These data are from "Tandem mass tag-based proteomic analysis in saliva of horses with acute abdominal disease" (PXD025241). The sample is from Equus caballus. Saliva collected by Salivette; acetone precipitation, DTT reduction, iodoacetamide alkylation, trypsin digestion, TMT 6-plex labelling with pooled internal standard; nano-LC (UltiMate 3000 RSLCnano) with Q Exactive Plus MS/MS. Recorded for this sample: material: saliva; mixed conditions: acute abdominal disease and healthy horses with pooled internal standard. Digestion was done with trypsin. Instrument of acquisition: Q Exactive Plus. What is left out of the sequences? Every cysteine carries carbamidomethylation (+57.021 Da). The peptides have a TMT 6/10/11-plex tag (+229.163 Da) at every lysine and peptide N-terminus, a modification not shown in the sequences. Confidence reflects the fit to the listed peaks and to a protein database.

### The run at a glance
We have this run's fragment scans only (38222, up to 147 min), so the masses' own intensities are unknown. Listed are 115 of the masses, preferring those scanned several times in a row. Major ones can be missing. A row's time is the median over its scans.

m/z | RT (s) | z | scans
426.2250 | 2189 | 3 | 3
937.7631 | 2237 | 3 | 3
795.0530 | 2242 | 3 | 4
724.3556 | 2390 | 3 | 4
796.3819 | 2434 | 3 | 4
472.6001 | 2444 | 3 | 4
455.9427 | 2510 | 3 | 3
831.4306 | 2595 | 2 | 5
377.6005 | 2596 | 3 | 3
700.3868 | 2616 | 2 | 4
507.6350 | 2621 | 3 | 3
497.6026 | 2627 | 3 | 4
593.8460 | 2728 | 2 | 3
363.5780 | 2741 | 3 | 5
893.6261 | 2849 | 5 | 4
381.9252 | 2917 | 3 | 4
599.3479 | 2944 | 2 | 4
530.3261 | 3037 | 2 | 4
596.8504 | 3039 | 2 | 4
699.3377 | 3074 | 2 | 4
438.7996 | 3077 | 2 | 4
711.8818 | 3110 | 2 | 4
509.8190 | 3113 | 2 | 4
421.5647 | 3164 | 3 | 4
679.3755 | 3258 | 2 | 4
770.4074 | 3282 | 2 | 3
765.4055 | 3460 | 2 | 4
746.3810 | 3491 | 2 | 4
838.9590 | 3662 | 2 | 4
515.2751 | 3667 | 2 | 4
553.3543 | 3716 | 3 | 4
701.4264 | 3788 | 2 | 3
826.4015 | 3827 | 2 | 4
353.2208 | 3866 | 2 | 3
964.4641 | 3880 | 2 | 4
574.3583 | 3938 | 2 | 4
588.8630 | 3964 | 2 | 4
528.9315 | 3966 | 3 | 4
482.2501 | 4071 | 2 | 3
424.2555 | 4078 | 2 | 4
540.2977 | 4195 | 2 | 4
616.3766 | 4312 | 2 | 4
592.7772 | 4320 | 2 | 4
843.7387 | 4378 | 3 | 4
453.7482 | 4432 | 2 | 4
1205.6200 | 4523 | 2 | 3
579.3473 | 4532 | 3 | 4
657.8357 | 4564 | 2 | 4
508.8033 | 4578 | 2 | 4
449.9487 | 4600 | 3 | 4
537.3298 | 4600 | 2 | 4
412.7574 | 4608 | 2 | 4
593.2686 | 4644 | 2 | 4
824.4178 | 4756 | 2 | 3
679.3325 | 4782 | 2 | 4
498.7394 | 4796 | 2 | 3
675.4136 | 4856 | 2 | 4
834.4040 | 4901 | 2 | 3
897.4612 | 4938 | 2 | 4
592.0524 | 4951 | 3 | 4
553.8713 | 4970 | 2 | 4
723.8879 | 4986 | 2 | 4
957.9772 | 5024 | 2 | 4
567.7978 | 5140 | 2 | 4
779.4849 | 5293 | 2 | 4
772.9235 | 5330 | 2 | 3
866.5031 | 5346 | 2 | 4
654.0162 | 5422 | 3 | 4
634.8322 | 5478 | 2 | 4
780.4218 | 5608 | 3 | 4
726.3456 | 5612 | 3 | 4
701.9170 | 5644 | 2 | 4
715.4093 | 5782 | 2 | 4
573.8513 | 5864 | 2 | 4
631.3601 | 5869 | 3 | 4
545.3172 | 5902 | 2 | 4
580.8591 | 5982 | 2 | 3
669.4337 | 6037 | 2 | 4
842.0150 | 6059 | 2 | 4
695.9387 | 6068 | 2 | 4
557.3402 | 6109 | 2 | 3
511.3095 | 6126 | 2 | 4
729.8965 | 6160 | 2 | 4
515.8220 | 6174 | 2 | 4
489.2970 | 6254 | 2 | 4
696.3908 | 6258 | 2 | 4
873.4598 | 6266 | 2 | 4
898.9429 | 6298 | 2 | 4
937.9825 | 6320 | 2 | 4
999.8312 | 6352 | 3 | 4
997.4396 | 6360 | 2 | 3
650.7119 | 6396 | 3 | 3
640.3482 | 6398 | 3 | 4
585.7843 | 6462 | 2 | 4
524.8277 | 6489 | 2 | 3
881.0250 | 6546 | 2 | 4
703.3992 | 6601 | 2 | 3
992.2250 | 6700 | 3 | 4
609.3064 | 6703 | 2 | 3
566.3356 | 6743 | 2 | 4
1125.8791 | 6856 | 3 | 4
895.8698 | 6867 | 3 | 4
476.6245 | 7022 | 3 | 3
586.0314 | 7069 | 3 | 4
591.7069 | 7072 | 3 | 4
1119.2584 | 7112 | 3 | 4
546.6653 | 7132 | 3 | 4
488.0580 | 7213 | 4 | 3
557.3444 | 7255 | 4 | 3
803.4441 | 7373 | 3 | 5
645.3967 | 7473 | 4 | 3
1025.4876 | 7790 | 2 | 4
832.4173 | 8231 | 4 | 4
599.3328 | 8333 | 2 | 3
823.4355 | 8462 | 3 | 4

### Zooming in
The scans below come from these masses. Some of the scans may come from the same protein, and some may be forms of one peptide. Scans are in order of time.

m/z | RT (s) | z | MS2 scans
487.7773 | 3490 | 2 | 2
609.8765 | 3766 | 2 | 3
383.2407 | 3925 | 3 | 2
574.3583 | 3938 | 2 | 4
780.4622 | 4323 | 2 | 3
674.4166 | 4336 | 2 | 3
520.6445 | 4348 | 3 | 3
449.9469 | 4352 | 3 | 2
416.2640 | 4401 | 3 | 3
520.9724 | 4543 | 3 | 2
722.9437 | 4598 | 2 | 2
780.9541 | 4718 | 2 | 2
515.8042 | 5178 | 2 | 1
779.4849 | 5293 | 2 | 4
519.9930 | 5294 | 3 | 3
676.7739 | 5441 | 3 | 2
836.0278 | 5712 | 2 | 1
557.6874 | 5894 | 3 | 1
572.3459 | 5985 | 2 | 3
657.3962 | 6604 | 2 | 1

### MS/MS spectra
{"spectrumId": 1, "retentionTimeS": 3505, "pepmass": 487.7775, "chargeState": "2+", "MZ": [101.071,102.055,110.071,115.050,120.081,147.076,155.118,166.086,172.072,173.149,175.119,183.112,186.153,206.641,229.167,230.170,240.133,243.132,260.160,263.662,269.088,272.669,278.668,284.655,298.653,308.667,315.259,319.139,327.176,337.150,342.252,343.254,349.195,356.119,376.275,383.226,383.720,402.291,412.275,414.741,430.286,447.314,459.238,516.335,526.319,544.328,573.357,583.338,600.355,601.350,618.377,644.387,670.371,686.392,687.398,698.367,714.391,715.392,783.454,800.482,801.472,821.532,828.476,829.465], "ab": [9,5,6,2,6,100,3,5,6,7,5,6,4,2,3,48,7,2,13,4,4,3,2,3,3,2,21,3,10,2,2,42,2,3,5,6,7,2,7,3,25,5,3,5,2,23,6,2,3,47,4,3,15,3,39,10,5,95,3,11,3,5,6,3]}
Assigned peaks: y1+ = 147.076, y2+ = 260.160, b1+ = 343.254, b2+ = 430.286, b3+ = 544.328, b4+ = 601.350, b5+ = 715.392, b6+ = 828.476, y2-NH3+ = 243.132, b2-H2O+ = 412.275, b3-H2O+ = 526.319, b4-H2O+ = 583.338, b5-NH3+ = 698.367, a1+ = 315.259, a2+ = 402.291, a3+ = 516.335, a4+ = 573.357, a5+ = 687.398, a6+ = 800.482, internal-NG = 172.072, imm Q = 101.071, tag ion = 230.170
Best match: ISNGNIQ (prob. 99%)

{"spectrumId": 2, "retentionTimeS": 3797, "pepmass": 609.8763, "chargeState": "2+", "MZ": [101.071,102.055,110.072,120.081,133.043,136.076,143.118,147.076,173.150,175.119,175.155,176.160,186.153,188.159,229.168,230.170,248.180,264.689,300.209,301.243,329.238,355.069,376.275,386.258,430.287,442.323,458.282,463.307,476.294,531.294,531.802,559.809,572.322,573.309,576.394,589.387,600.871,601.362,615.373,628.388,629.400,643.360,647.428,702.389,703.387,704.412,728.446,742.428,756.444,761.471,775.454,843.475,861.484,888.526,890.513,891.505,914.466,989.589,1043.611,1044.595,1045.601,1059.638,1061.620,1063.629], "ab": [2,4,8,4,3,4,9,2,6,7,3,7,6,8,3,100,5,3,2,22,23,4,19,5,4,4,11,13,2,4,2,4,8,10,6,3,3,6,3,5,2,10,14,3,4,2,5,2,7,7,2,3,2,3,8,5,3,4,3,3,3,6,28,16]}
Assigned peaks: y1+ = 376.275, y2+ = 463.307, y3+ = 576.394, y4+ = 647.428, y5+ = 761.471, y6+ = 890.513, b1+ = 329.238, b2+ = 458.282, b3+ = 572.322, b4+ = 643.360, b5+ = 756.444, b6+ = 843.475, a1+ = 301.243, a2+ = 430.287, a5+ = 728.446, parent-H2O++ = 600.871, parent-NH3++ = 601.362, imm E = 102.055, tag ion = 230.170
Best match: VENALSK (prob. 99%)

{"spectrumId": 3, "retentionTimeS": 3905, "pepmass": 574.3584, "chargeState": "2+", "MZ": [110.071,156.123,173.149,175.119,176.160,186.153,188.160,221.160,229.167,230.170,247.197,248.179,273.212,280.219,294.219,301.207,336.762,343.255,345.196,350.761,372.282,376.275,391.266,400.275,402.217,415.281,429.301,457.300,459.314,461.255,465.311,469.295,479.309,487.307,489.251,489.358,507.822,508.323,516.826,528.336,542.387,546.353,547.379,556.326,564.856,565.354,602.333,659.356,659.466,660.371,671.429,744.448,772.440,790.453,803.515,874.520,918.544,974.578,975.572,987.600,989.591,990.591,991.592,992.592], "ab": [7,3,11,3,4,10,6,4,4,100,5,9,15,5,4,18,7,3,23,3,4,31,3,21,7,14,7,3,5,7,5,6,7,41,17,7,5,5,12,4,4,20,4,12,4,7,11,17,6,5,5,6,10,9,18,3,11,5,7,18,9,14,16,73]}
Assigned peaks: y1+ = 376.275, y2+ = 489.358, y4+ = 659.466, y6+ = 803.515, b1+ = 345.196, b2+ = 402.217, b3+ = 489.251, b4+ = 602.333, b5+ = 659.356, b6+ = 772.440, a3+ = 461.255, a6+ = 744.448, parent-H2O++ = 565.354, tag ion = 230.170
Best match: DGSLGLK (prob. 98%)

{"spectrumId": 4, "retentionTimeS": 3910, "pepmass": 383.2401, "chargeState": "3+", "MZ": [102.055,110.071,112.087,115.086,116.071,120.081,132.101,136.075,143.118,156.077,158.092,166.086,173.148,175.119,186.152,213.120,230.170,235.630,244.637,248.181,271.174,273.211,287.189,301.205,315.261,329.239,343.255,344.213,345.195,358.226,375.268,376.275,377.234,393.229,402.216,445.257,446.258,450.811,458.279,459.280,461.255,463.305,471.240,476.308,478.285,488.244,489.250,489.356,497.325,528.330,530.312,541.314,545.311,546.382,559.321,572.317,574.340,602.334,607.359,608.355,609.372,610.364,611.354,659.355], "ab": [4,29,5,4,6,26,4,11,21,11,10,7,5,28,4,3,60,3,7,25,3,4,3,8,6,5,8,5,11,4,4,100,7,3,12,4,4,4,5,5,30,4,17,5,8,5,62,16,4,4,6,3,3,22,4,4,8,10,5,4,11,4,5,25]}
Same neutral mass as scan 3, in a different charge state and at about the same time. Shared peaks include scan 3's b1+, b2+, b3+, b4+, b5+, y1+ and y2+.
Assigned peaks: y1+ = 376.275, y2+ = 489.356, y3+ = 546.382, b1+ = 345.195, b2+ = 402.216, b3+ = 489.250, b4+ = 602.334, b5+ = 659.355, b3-H2O+ = 471.240, a3+ = 461.255, a4+ = 574.340, parent-H2O+++ = 377.234, tag ion = 230.170
Best match: DGSLGLK (prob. 99%)

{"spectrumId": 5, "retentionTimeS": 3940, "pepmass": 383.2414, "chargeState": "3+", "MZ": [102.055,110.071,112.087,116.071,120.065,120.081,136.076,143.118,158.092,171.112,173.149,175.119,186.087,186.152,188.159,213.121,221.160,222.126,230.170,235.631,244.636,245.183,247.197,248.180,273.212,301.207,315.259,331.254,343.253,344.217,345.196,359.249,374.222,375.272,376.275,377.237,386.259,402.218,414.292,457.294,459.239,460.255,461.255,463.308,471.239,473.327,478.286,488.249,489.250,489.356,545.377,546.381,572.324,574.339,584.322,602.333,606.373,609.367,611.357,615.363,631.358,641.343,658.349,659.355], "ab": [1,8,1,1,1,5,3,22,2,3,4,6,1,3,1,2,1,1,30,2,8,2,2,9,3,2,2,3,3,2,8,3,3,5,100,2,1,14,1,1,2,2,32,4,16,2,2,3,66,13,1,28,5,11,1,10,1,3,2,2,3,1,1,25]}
The same neutral mass as scan 3, at another charge. Shared peaks include scan 3's b1+, b2+, b3+, b4+, b5+, y1+ and y2+.
Assigned peaks: y1+ = 376.275, y2+ = 489.356, y2++ = 245.183, y3+ = 546.381, b1+ = 345.196, b2+ = 402.218, b3+ = 489.250, b4+ = 602.333, b5+ = 659.355, y1-NH3+ = 359.249, b3-H2O+ = 471.239, b4-H2O+ = 584.322, b5-H2O+ = 641.343, a2+ = 374.222, a3+ = 461.255, a4+ = 574.339, a5+ = 631.358, parent-H2O+++ = 377.237, internal-LG-CO = 143.118, internal-LG = 171.112, tag ion = 230.170
Best match: DGSLGLK (prob. 99%)

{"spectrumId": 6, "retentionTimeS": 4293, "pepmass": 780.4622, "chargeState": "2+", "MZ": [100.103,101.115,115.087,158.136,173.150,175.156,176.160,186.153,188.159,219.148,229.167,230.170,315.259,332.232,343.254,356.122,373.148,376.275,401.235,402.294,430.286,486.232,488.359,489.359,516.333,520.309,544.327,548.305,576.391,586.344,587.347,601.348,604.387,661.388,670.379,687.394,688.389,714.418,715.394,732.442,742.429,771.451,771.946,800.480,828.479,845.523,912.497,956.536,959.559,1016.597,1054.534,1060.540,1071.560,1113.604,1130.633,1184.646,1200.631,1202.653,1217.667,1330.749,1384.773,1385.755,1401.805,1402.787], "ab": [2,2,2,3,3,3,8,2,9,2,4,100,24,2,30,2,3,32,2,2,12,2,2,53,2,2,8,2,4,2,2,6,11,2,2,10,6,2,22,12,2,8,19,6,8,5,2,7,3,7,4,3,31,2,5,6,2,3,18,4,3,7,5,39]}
Against scan 1, this peptide measures about 585.37 Da heavier. Recurring here: scan 1's b1+, b2+, b3+, b4+, b5+ and b6+. Moved by the same mass: that scan's y1+ to 732.442 (y4+ here), y2+ to 845.523 (y5+ here).
Assigned peaks: y1+ = 376.275, y2+ = 489.359, y3+ = 604.387, y4+ = 732.442, y5+ = 845.523, y7+ = 1016.597, y8+ = 1130.633, y9+ = 1217.667, b1+ = 343.254, b2+ = 430.286, b3+ = 544.327, b4+ = 601.348, b5+ = 715.394, b6+ = 828.479, b7+ = 956.536, b8+ = 1071.560, b9+ = 1184.646, y8-NH3+ = 1113.604, y9-NH3+ = 1200.631, b8-NH3+ = 1054.534, a1+ = 315.259, a2+ = 402.294, a3+ = 516.333, a5+ = 687.394, a6+ = 800.480, parent-H2O++ = 771.451, parent-NH3++ = 771.946, internal-SNGN = 373.148, tag ion = 230.170
Best match: ISNGNIQDLK (prob. 99%)

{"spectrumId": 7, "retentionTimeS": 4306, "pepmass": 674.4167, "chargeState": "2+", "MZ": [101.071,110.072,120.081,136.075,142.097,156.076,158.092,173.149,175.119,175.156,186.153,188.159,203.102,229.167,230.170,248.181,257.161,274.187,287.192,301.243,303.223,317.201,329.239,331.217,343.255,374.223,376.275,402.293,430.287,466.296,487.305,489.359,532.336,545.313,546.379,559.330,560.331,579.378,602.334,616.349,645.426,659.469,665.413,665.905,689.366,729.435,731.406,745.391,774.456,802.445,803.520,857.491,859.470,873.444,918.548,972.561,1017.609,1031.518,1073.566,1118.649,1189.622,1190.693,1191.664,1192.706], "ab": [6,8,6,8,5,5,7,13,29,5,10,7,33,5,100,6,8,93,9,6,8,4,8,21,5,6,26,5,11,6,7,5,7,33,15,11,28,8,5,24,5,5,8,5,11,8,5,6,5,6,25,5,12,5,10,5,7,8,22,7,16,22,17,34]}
Relative to scan 5, the neutral mass is about 200.12 Da heavier. The peaks in common include that scan's y1+, y2+ and y3+. Moved by the same mass: that scan's b1+ to 545.313 (b3+ here), b2+ to 602.334 (b4+ here), b3+ to 689.366 (b5+ here), b4+ to 802.445 (b6+ here), b5+ to 859.470 (b7+ here).
Assigned peaks: y1+ = 376.275, y2+ = 489.359, y3+ = 546.379, y4+ = 659.469, y6+ = 803.520, y7+ = 918.548, y8+ = 1017.609, b1+ = 331.217, b2+ = 430.287, b3+ = 545.313, b4+ = 602.334, b5+ = 689.366, b6+ = 802.445, b7+ = 859.470, b8+ = 972.561, a1+ = 303.223, a2+ = 402.293, a6+ = 774.456, parent-H2O++ = 665.413, parent-NH3++ = 665.905, tag ion = 230.170
Best match: TVDGSLGLK (prob. 99%)

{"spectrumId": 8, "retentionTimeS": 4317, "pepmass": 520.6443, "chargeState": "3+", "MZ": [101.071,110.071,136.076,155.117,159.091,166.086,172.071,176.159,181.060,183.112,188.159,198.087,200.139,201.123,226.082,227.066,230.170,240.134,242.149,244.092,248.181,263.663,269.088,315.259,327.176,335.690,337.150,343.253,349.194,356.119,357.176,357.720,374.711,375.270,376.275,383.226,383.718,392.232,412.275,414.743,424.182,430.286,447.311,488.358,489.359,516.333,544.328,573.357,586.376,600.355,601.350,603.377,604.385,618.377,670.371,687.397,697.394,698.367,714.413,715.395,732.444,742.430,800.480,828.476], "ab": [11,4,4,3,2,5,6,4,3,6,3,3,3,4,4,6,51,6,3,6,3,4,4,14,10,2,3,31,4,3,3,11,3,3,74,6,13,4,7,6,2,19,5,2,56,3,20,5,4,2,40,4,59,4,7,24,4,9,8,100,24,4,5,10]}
Same neutral mass as scan 6, in a different charge state and at about the same time. Recurring here: scan 6's b3+, b4+, b5+, b6+, y1+, y2+, y3+ and y4+.
Assigned peaks: y1+ = 376.275, y2+ = 489.359, y3+ = 604.385, y4+ = 732.444, b1+ = 343.253, b2+ = 430.286, b3+ = 544.328, b4+ = 601.350, b5+ = 715.395, b6+ = 828.476, y3-H2O+ = 586.376, y4-H2O++ = 357.720, b2-H2O+ = 412.275, b5-NH3+ = 698.367, a1+ = 315.259, a3+ = 516.333, a4+ = 573.357, a5+ = 687.397, a6+ = 800.480, internal-NG = 172.071, internal-IQ = 242.149, internal-QD = 244.092, internal-IQD = 357.176, imm Q = 101.071, tag ion = 230.170
Best match: ISNGNIQDLK (prob. 99%)

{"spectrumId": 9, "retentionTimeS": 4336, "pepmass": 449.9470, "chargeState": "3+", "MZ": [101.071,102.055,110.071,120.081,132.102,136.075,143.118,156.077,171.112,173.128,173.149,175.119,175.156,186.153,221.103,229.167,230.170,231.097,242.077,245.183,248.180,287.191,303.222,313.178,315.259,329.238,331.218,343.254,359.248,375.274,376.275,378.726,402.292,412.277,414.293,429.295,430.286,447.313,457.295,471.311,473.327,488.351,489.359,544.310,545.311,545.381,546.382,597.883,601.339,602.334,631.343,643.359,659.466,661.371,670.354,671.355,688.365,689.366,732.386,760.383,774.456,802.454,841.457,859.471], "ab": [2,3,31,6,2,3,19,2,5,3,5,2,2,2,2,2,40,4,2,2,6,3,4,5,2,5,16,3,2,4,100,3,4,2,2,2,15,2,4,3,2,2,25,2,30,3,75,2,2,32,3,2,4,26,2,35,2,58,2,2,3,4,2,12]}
Same neutral mass as scan 7, at another charge. Shared peaks include that scan's b4+, b5+, b6+, b7+, y1+, y2+, y3+ and y4+.
Assigned peaks: y1+ = 376.275, y2+ = 489.359, y2++ = 245.183, y3+ = 546.382, y4+ = 659.466, b1+ = 331.218, b2+ = 430.286, b3+ = 545.311, b4+ = 602.334, b5+ = 689.366, b6+ = 802.454, b7+ = 859.471, y1-NH3+ = 359.248, b2-H2O+ = 412.277, b5-H2O+ = 671.355, b7-H2O+ = 841.457, a1+ = 303.222, a2+ = 402.292, a5+ = 661.371, a6+ = 774.456, internal-LG-CO = 143.118, internal-LG = 171.112, tag ion = 230.170
Best match: TVDGSLGLK (prob. 99%)

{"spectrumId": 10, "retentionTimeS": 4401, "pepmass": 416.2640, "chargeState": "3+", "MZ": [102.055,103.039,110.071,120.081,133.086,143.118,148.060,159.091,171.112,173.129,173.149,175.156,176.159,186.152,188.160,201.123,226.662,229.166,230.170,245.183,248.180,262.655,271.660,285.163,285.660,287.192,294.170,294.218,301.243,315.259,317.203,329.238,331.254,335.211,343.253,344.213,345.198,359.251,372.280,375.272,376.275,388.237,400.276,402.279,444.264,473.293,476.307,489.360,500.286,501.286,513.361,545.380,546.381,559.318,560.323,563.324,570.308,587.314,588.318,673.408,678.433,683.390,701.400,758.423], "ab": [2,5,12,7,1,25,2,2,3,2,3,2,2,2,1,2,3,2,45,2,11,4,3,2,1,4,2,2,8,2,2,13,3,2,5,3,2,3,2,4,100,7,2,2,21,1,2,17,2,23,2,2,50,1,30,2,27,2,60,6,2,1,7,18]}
Against scan 5, this peptide measures about 99.07 Da heavier. Recurring here: that scan's y1+, y2+, y2++ and y3+. Shifted by that mass: that scan's b1+ to 444.264 (b2+ here), b2+ to 501.286 (b3+ here), b3+ to 588.318 (b4+ here), b4+ to 701.400 (b5+ here), b5+ to 758.423 (b6+ here).
Assigned peaks: y1+ = 376.275, y2+ = 489.360, y2++ = 245.183, y3+ = 546.381, b1+ = 329.238, b2+ = 444.264, b3+ = 501.286, b4+ = 588.318, b5+ = 701.400, b6+ = 758.423, y1-NH3+ = 359.251, b4-H2O+ = 570.308, b5-H2O+ = 683.390, a1+ = 301.243, a3+ = 473.293, a4+ = 560.323, a5+ = 673.408, internal-LG-CO = 143.118, internal-LG = 171.112, internal-SL-CO = 173.129, internal-SL = 201.123, tag ion = 230.170
Best match: VDGSLGLK (prob. 99%)

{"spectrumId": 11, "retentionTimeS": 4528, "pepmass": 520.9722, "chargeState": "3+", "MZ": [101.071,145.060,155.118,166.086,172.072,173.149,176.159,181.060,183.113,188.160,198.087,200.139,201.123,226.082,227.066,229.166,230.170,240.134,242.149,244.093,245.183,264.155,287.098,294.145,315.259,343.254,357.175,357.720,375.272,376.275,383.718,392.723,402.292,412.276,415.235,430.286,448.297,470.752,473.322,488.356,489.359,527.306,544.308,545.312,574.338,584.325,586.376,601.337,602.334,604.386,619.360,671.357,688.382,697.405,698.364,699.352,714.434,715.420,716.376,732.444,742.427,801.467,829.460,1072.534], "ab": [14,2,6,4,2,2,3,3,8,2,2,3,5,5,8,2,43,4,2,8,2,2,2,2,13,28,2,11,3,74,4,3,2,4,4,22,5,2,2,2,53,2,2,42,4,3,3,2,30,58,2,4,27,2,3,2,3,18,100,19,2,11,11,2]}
Relative to scan 8, this peptide measures about 0.98 Da heavier. Shared peaks include that scan's b1+, b2+, y1+, y2+, y3+ and y4+. Moved by the same mass: scan 8's b3+ to 545.312, b4+ to 602.334, b5+ to 716.376, b6+ to 829.460.
Assigned peaks: y1+ = 376.275, y2+ = 489.359, y2++ = 245.183, y3+ = 604.386, y4+ = 732.444, b1+ = 343.254, b2+ = 430.286, b3+ = 545.312, b4+ = 602.334, b5+ = 716.376, b6+ = 829.460, y3-H2O+ = 586.376, y4-H2O+ = 714.434, y4-NH3+ = 715.420, y4-H2O++ = 357.720, b2-H2O+ = 412.276, b3-H2O+ = 527.306, b4-H2O+ = 584.325, b5-H2O+ = 698.364, b5-NH3+ = 699.352, a1+ = 315.259, a2+ = 402.292, a4+ = 574.338, a5+ = 688.382, a6+ = 801.467, internal-GN = 172.072, internal-IQ = 242.149, internal-QD = 244.093, internal-N(+0.98)GN = 287.098, internal-IQD = 357.175, imm Q = 101.071, tag ion = 230.170
Best match: ISN(+0.98)GNIQDLK (prob. 99%)

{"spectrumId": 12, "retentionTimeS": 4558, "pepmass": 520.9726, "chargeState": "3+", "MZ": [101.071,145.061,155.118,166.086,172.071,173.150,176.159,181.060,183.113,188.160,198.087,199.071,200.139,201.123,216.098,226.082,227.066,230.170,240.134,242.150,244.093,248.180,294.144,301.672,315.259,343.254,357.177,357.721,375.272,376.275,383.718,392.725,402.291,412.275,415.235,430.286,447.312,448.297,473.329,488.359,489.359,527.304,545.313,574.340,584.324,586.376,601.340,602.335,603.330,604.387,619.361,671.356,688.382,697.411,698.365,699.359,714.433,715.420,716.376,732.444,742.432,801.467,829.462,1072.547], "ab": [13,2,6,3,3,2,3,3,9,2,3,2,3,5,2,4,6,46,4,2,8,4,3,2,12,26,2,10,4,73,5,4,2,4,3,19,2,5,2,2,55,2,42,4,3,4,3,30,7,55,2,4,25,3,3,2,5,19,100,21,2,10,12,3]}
Same precursor as scan 11. Recurring here: scan 11's b3+, b4+, b5+, b6+, y1+, y2+, y3+ and y4+.
Assigned peaks: y1+ = 376.275, y2+ = 489.359, y3+ = 604.387, y4+ = 732.444, b1+ = 343.254, b2+ = 430.286, b3+ = 545.313, b4+ = 602.335, b5+ = 716.376, b6+ = 829.462, b8+ = 1072.547, y3-H2O+ = 586.376, y4-H2O+ = 714.433, y4-NH3+ = 715.420, y4-H2O++ = 357.721, b2-H2O+ = 412.275, b3-H2O+ = 527.304, b4-H2O+ = 584.324, b5-H2O+ = 698.365, a1+ = 315.259, a2+ = 402.291, a4+ = 574.340, a5+ = 688.382, a6+ = 801.467, internal-GN = 172.071, internal-QD-CO = 216.098, internal-IQ = 242.150, internal-QD = 244.093, internal-IQD = 357.177, imm Q = 101.071, tag ion = 230.170
Best match: ISN(+0.98)GNIQDLK (prob. 99%)

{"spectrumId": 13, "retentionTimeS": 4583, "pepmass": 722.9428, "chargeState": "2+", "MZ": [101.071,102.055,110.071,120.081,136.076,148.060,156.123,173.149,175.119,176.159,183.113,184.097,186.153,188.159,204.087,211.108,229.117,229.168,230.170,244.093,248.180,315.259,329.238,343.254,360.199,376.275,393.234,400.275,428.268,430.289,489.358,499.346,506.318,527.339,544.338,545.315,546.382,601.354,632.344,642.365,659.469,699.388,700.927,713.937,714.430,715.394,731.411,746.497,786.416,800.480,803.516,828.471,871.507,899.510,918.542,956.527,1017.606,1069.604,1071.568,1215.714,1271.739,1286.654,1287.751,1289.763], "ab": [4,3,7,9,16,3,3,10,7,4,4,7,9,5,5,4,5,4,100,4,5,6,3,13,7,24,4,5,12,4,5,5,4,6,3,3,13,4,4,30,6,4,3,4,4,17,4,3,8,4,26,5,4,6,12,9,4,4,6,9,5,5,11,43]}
Against scan 9, the neutral mass is about 97.05 Da heavier. Shared peaks include that scan's y1+, y2+, y3+ and y4+. Moved by the same mass: that scan's b1+ to 428.268 (b2+ here), b2+ to 527.339 (b3+ here), b3+ to 642.365 (b4+ here), b4+ to 699.388 (b5+ here), b5+ to 786.416 (b6+ here).
Assigned peaks: y1+ = 376.275, y2+ = 489.358, y3+ = 546.382, y4+ = 659.469, y5+ = 746.497, y6+ = 803.516, y7+ = 918.542, y8+ = 1017.606, b2+ = 428.268, b3+ = 527.339, b4+ = 642.365, b5+ = 699.388, b6+ = 786.416, b7+ = 899.510, b8+ = 956.527, b9+ = 1069.604, a2+ = 400.275, a3+ = 499.346, a7+ = 871.507, parent-H2O++ = 713.937, parent-NH3++ = 714.430, tag ion = 230.170
Best match: PTVDGSLGLK (prob. 99%)

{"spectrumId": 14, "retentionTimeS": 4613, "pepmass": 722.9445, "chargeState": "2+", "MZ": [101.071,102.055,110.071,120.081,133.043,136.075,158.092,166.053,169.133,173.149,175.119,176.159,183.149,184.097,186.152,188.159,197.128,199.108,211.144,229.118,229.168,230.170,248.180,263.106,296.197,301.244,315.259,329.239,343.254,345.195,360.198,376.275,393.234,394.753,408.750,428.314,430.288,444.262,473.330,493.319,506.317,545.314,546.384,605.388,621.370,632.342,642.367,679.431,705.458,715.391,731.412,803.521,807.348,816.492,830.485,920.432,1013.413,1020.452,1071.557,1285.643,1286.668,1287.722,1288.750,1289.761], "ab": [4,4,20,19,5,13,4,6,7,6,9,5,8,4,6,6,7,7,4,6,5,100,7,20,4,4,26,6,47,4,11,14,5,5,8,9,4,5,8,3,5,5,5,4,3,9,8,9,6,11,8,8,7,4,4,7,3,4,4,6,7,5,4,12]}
Assigned peaks: y1+ = 376.275, y3+ = 546.384, y6+ = 803.521, b4+ = 642.367, tag ion = 230.170
Best match: PTVDGSLGLK (prob. 35%)

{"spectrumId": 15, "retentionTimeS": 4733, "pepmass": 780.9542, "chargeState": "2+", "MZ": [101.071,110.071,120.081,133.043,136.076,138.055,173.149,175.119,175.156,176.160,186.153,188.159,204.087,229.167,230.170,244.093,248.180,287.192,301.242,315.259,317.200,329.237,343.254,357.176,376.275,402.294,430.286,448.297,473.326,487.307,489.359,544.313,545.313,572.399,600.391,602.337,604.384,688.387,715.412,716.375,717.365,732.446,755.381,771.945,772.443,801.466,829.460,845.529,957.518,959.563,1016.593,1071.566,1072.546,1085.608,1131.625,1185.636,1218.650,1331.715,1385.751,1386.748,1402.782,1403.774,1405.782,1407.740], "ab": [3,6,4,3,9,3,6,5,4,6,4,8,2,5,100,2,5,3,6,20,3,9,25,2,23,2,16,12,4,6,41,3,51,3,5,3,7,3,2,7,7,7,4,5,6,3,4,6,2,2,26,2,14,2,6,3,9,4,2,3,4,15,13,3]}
The same neutral mass as scan 11, in a different charge state, but 3 min later. Shared peaks include that scan's b3+, b4+, b5+, b6+, y1+, y2+, y3+ and y4+.
Assigned peaks: y1+ = 376.275, y2+ = 489.359, y3+ = 604.384, y4+ = 732.446, y5+ = 845.529, y6+ = 959.563, y7+ = 1016.593, y8+ = 1131.625, y9+ = 1218.650, b1+ = 343.254, b2+ = 430.286, b3+ = 545.313, b4+ = 602.337, b5+ = 716.375, b6+ = 829.460, b7+ = 957.518, b8+ = 1072.546, b9+ = 1185.636, y4-NH3+ = 715.412, a1+ = 315.259, a2+ = 402.294, a6+ = 801.466, parent-H2O++ = 771.945, parent-NH3++ = 772.443, internal-QD = 244.093, internal-IQD = 357.176, imm Q = 101.071, tag ion = 230.170
Best match: ISN(+0.98)GNIQDLK (prob. 99%)

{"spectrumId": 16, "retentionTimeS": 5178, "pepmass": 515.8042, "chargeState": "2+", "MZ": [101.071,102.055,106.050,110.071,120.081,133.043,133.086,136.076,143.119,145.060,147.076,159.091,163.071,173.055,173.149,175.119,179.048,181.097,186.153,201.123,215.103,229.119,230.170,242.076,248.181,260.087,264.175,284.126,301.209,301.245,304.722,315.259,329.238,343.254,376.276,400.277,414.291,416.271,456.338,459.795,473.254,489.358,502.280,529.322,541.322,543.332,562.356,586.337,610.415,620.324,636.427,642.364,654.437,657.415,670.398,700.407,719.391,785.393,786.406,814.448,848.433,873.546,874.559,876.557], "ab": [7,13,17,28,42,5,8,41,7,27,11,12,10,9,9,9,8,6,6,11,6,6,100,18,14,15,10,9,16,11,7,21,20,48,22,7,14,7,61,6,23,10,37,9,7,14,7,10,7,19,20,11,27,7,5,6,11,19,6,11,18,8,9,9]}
Assigned peaks: y1+ = 106.050, y2+ = 163.071, b1+ = 343.254, b2+ = 456.338, b4+ = 654.437, y2-H2O+ = 145.060, y3-H2O+ = 260.087, b4-H2O+ = 636.427, a1+ = 315.259, tag ion = 230.170
Best match: ILPTVDGS (prob. 99%)

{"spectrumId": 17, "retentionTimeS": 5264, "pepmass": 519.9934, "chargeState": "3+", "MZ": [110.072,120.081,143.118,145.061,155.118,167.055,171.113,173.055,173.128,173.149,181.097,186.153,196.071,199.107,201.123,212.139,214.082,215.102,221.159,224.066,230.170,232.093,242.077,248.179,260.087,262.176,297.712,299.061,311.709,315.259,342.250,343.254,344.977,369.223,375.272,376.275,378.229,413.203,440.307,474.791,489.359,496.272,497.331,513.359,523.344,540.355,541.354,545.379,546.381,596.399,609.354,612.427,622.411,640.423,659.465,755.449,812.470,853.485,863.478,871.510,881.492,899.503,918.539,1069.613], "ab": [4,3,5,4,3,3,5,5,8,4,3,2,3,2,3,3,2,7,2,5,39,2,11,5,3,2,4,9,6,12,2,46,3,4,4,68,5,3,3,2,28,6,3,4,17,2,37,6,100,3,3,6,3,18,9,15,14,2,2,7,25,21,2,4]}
Against scan 13, the neutral mass is about 113.09 Da heavier. The peaks in common include scan 13's y1+, y2+, y3+, y4+ and y7+. Shifted by that mass: that scan's b2+ to 541.354 (b3+ here), b3+ to 640.423 (b4+ here), b4+ to 755.449 (b5+ here), b5+ to 812.470 (b6+ here), b6+ to 899.503 (b7+ here).
Assigned peaks: y1+ = 376.275, y2+ = 489.359, y3+ = 546.381, y4+ = 659.465, y7+ = 918.539, b1+ = 343.254, b2+ = 440.307, b3+ = 541.354, b4+ = 640.423, b5+ = 755.449, b6+ = 812.470, b7+ = 899.503, b9+ = 1069.613, b3-H2O+ = 523.344, b4-H2O+ = 622.411, b7-H2O+ = 881.492, a1+ = 315.259, a3+ = 513.359, a4+ = 612.427, a7+ = 871.510, internal-LG-CO = 143.118, internal-GS = 145.061, internal-LG = 171.113, internal-DG = 173.055, internal-TV-CO = 173.128, internal-PT-H2O = 181.097, internal-PT = 199.107, internal-TV = 201.123, internal-VD = 215.102, internal-DGS-H2O = 242.077, internal-DGS = 260.087, internal-PTVD = 413.203, tag ion = 230.170
Best match: LPTVDGSLGLK (prob. 99%)

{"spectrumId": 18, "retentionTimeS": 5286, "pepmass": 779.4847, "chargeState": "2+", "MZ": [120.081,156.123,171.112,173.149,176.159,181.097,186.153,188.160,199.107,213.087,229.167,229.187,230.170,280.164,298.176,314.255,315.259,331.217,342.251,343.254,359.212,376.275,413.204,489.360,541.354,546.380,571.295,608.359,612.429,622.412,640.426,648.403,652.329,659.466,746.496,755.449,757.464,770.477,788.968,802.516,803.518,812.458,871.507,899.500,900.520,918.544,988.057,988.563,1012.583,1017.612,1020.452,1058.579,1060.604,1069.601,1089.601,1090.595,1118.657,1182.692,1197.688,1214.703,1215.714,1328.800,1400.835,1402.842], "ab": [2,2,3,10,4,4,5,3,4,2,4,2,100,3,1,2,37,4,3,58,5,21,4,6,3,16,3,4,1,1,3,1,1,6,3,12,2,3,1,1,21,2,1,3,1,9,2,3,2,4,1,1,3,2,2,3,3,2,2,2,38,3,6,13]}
Same neutral mass as scan 17, in a different charge state and at about the same time. Shared peaks include that scan's b5+, b7+, b9+, y1+, y2+, y3+, y4+ and y7+.
Assigned peaks: y1+ = 376.275, y2+ = 489.360, y3+ = 546.380, y4+ = 659.466, y5+ = 746.496, y6+ = 803.518, y7+ = 918.544, y8+ = 1017.612, y9+ = 1118.657, y10+ = 1215.714, y10++ = 608.359, b1+ = 343.254, b3+ = 541.354, b4+ = 640.426, b5+ = 755.449, b7+ = 899.500, b8+ = 1012.583, b9+ = 1069.601, b10+ = 1182.692, b4-H2O+ = 622.412, a1+ = 315.259, a4+ = 612.429, a7+ = 871.507, parent-H2O++ = 770.477, internal-LG = 171.112, internal-PT-H2O = 181.097, internal-PT = 199.107, internal-PTV-H2O = 280.164, internal-PTV = 298.176, internal-PTVD = 413.204, tag ion = 230.170
Best match: LPTVDGSLGLK (prob. 99%)

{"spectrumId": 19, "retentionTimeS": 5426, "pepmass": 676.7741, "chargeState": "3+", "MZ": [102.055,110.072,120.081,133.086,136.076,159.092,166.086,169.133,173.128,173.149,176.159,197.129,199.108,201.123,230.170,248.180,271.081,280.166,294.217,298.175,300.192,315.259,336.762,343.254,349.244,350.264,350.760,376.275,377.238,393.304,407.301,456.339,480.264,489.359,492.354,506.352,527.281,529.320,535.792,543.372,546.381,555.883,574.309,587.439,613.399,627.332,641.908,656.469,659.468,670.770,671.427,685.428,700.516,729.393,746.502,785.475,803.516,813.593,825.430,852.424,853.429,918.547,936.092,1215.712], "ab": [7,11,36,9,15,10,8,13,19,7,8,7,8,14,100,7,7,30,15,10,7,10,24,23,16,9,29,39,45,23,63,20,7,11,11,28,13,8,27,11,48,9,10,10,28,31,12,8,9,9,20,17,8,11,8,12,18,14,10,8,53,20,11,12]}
Against scan 17, this peptide measures about 470.34 Da heavier. Recurring here: that scan's y1+, y2+, y3+, y4+ and y7+. Shifted by that mass: scan 17's b1+ to 813.593 (b3+ here).
Assigned peaks: y1+ = 376.275, y2+ = 489.359, y3+ = 546.381, y4+ = 659.468, y5+ = 746.502, y6+ = 803.516, y7+ = 918.547, y10+ = 1215.712, b1++ = 294.217, b2+ = 700.516, b2++ = 350.760, b3+ = 813.593, b3++ = 407.301, b5++ = 506.352, b6++ = 555.883, b7++ = 613.399, b8++ = 641.908, b9++ = 685.428, parent-H2O+++ = 670.770, internal-PTV-H2O = 280.166, internal-PTV = 298.175, tag ion = 230.170
Best match: KILPTVDGSLGLK (prob. 99%)

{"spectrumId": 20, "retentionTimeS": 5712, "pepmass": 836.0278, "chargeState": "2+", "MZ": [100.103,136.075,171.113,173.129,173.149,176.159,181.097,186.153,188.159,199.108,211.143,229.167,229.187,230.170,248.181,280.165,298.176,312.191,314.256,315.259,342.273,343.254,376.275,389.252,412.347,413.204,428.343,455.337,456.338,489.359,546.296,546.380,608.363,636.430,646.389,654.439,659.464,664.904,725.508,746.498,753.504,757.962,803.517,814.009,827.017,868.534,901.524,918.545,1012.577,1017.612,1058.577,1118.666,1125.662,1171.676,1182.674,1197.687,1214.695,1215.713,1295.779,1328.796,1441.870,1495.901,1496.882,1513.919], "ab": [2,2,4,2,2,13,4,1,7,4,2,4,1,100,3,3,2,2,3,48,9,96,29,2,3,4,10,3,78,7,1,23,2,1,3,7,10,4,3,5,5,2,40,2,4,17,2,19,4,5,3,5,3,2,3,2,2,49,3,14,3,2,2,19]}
Against scan 17, the neutral mass is about 113.08 Da heavier. Recurring here: scan 17's b1+, y1+, y2+, y3+, y4+ and y7+. Shifted by that mass: scan 17's b3+ to 654.439 (b4+ here), b4+ to 753.504 (b5+ here), b5+ to 868.534 (b6+ here), b7+ to 1012.577 (b8+ here).
Assigned peaks: y1+ = 376.275, y2+ = 489.359, y3+ = 546.380, y4+ = 659.464, y5+ = 746.498, y6+ = 803.517, y7+ = 918.545, y8+ = 1017.612, y9+ = 1118.666, y10+ = 1215.713, y10++ = 608.363, y11+ = 1328.796, y11++ = 664.904, b1+ = 343.254, b2+ = 456.338, b4+ = 654.439, b5+ = 753.504, b6+ = 868.534, b8+ = 1012.577, b9+ = 1125.662, b11+ = 1295.779, y7-NH3+ = 901.524, b4-H2O+ = 636.430, a1+ = 315.259, a2+ = 428.343, a5+ = 725.508, parent-H2O++ = 827.017, internal-LG = 171.113, internal-PT-H2O = 181.097, internal-PT = 199.108, internal-LP = 211.143, internal-PTV-H2O = 280.165, internal-PTV = 298.176, internal-LPT = 312.191, internal-PTVD = 413.204, tag ion = 230.170
Best match: ILPTVDGSLGLK (prob. 99%)

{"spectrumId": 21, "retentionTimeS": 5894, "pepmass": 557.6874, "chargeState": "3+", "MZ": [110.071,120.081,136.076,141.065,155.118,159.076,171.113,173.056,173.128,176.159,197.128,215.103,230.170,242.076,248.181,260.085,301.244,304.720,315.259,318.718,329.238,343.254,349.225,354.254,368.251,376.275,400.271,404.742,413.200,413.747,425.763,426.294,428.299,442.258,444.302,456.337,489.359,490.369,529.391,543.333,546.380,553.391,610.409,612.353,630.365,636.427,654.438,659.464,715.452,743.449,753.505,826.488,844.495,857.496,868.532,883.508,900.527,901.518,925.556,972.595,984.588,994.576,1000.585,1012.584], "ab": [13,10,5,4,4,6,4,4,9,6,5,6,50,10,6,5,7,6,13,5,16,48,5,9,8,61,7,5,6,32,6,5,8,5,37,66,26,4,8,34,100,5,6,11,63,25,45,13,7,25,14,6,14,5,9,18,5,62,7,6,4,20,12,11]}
The same neutral mass as scan 20, at another charge, but 3 min later. Recurring here: that scan's b4+, b5+, b6+, b8+, y1+, y2+, y3+ and y4+.
Assigned peaks: y1+ = 376.275, y2+ = 489.359, y3+ = 546.380, y4+ = 659.464, b1+ = 343.254, b2+ = 456.337, b3+ = 553.391, b4+ = 654.438, b5+ = 753.505, b6+ = 868.532, b7+ = 925.556, b8+ = 1012.584, y7-H2O+ = 900.527, y7-NH3+ = 901.518, y8-NH3+ = 1000.585, b4-H2O+ = 636.427, b8-H2O+ = 994.576, a1+ = 315.259, a8+ = 984.588, internal-LG = 171.113, internal-DG = 173.056, internal-VD = 215.103, internal-DGS-H2O = 242.076, internal-DGS = 260.085, internal-PTVD = 413.200, tag ion = 230.170
Best match: ILPTVDGSLGLK (prob. 99%)

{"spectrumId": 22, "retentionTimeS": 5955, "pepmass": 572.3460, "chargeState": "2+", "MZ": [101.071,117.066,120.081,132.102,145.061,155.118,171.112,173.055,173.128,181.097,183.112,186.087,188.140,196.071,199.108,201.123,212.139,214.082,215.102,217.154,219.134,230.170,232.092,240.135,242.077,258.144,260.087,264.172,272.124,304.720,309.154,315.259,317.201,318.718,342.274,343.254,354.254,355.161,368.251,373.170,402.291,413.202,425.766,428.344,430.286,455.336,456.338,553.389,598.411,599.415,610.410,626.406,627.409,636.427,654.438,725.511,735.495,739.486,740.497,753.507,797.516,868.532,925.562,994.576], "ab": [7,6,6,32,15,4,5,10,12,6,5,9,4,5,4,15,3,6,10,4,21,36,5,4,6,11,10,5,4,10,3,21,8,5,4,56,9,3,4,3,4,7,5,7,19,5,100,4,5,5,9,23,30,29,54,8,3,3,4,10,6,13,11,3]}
Compared with scan 16, this peptide measures about 113.08 Da heavier. Recurring here: scan 16's b1+, b2+ and b4+. Moved by the same mass: scan 16's y1+ to 219.134 (y2+ here).
Assigned peaks: y1+ = 132.102, y2+ = 219.134, b1+ = 343.254, b2+ = 456.338, b3+ = 553.389, b4+ = 654.438, b5+ = 753.507, b6+ = 868.532, b7+ = 925.562, y2-H2O+ = 201.123, y3-H2O+ = 258.144, y4-H2O+ = 373.170, b4-H2O+ = 636.427, b5-H2O+ = 735.495, b8-H2O+ = 994.576, a1+ = 315.259, a2+ = 428.344, a5+ = 725.511, internal-GS-CO = 117.066, internal-GS = 145.061, internal-PT-CO = 171.112, internal-DG = 173.055, internal-PT-H2O = 181.097, internal-PT = 199.108, internal-VD = 215.102, internal-DGS-H2O = 242.077, internal-DGS = 260.087, internal-VDG = 272.124, internal-PTVD = 413.202, tag ion = 230.170
Best match: ILPTVDGSL (prob. 99%)

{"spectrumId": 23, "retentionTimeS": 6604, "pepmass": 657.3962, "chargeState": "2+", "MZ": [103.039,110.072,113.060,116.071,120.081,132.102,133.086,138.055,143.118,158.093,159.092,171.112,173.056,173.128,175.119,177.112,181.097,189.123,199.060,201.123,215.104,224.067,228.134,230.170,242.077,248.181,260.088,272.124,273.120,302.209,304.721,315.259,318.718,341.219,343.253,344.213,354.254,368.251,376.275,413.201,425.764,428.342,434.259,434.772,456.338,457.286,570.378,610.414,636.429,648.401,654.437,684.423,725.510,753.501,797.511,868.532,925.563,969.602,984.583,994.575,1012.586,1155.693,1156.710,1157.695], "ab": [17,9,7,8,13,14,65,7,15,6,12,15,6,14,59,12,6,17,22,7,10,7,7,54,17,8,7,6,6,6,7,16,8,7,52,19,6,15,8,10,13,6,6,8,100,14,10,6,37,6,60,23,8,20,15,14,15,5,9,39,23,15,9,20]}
Compared with scan 22, the neutral mass is about 170.10 Da heavier. Recurring here: scan 22's b1+, b2+, b4+, b5+, b6+ and y1+.
Assigned peaks: y1+ = 132.102, y2+ = 189.123, y3+ = 302.209, b1+ = 343.253, b2+ = 456.338, b4+ = 654.437, b5+ = 753.501, b6+ = 868.532, b8+ = 1012.586, y2-H2O+ = 171.112, b4-H2O+ = 636.429, b8-H2O+ = 994.575, a1+ = 315.259, a2+ = 428.342, a5+ = 725.510, internal-DGS-H2O = 242.077, internal-DGS = 260.088, internal-VDG = 272.124, internal-PTVD = 413.201, tag ion = 230.170
Best match: ILPTVDGSLGL (prob. 99%)

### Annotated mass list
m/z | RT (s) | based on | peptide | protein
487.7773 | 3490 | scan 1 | ISNGNIQ | Parotid secretory protein (Q0PMN3)
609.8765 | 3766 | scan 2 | VENALSK | Parotid secretory protein (Q0PMN3)
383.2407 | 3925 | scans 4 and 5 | DGSLGLK | Parotid secretory protein (Q0PMN3)
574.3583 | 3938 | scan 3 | DGSLGLK | Parotid secretory protein (Q0PMN3)
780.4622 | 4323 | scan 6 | ISNGNIQDLK | Parotid secretory protein (Q0PMN3)
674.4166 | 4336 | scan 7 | TVDGSLGLK | Parotid secretory protein (Q0PMN3)
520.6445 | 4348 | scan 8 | ISNGNIQDLK | Parotid secretory protein (Q0PMN3)
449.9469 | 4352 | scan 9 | TVDGSLGLK | Parotid secretory protein (Q0PMN3)
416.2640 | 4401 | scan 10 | VDGSLGLK | Parotid secretory protein (Q0PMN3)
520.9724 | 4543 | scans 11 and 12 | ISN(+0.98)GNIQDLK | Parotid secretory protein (Q0PMN3)
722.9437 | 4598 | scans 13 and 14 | PTVDGSLGLK | Parotid secretory protein (Q0PMN3)
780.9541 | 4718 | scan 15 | ISN(+0.98)GNIQDLK | Parotid secretory protein (Q0PMN3)
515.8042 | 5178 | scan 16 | ILPTVDGS | Parotid secretory protein (Q0PMN3)
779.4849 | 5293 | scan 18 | LPTVDGSLGLK | Parotid secretory protein (Q0PMN3)
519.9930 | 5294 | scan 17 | LPTVDGSLGLK | Parotid secretory protein (Q0PMN3)
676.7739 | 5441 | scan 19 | KILPTVDGSLGLK | Parotid secretory protein (Q0PMN3)
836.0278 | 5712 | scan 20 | ILPTVDGSLGLK | Parotid secretory protein (Q0PMN3)
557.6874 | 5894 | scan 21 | ILPTVDGSLGLK | Parotid secretory protein (Q0PMN3)
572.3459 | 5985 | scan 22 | ILPTVDGSL | Parotid secretory protein (Q0PMN3)
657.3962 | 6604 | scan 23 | ILPTVDGSLGL | Parotid secretory protein (Q0PMN3)

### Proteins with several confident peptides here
- Scans 1, 2, 3, 4, 5, 6, 7, 8, 9, 10, 11, 12, 13, 15, 16, 17, 18, 19, 20, 21, 22 and 23: 13 peptides of Parotid secretory protein (Q0PMN3). These scans cover residues 85-113 of its 249 residues. Scan 14 may belong here too.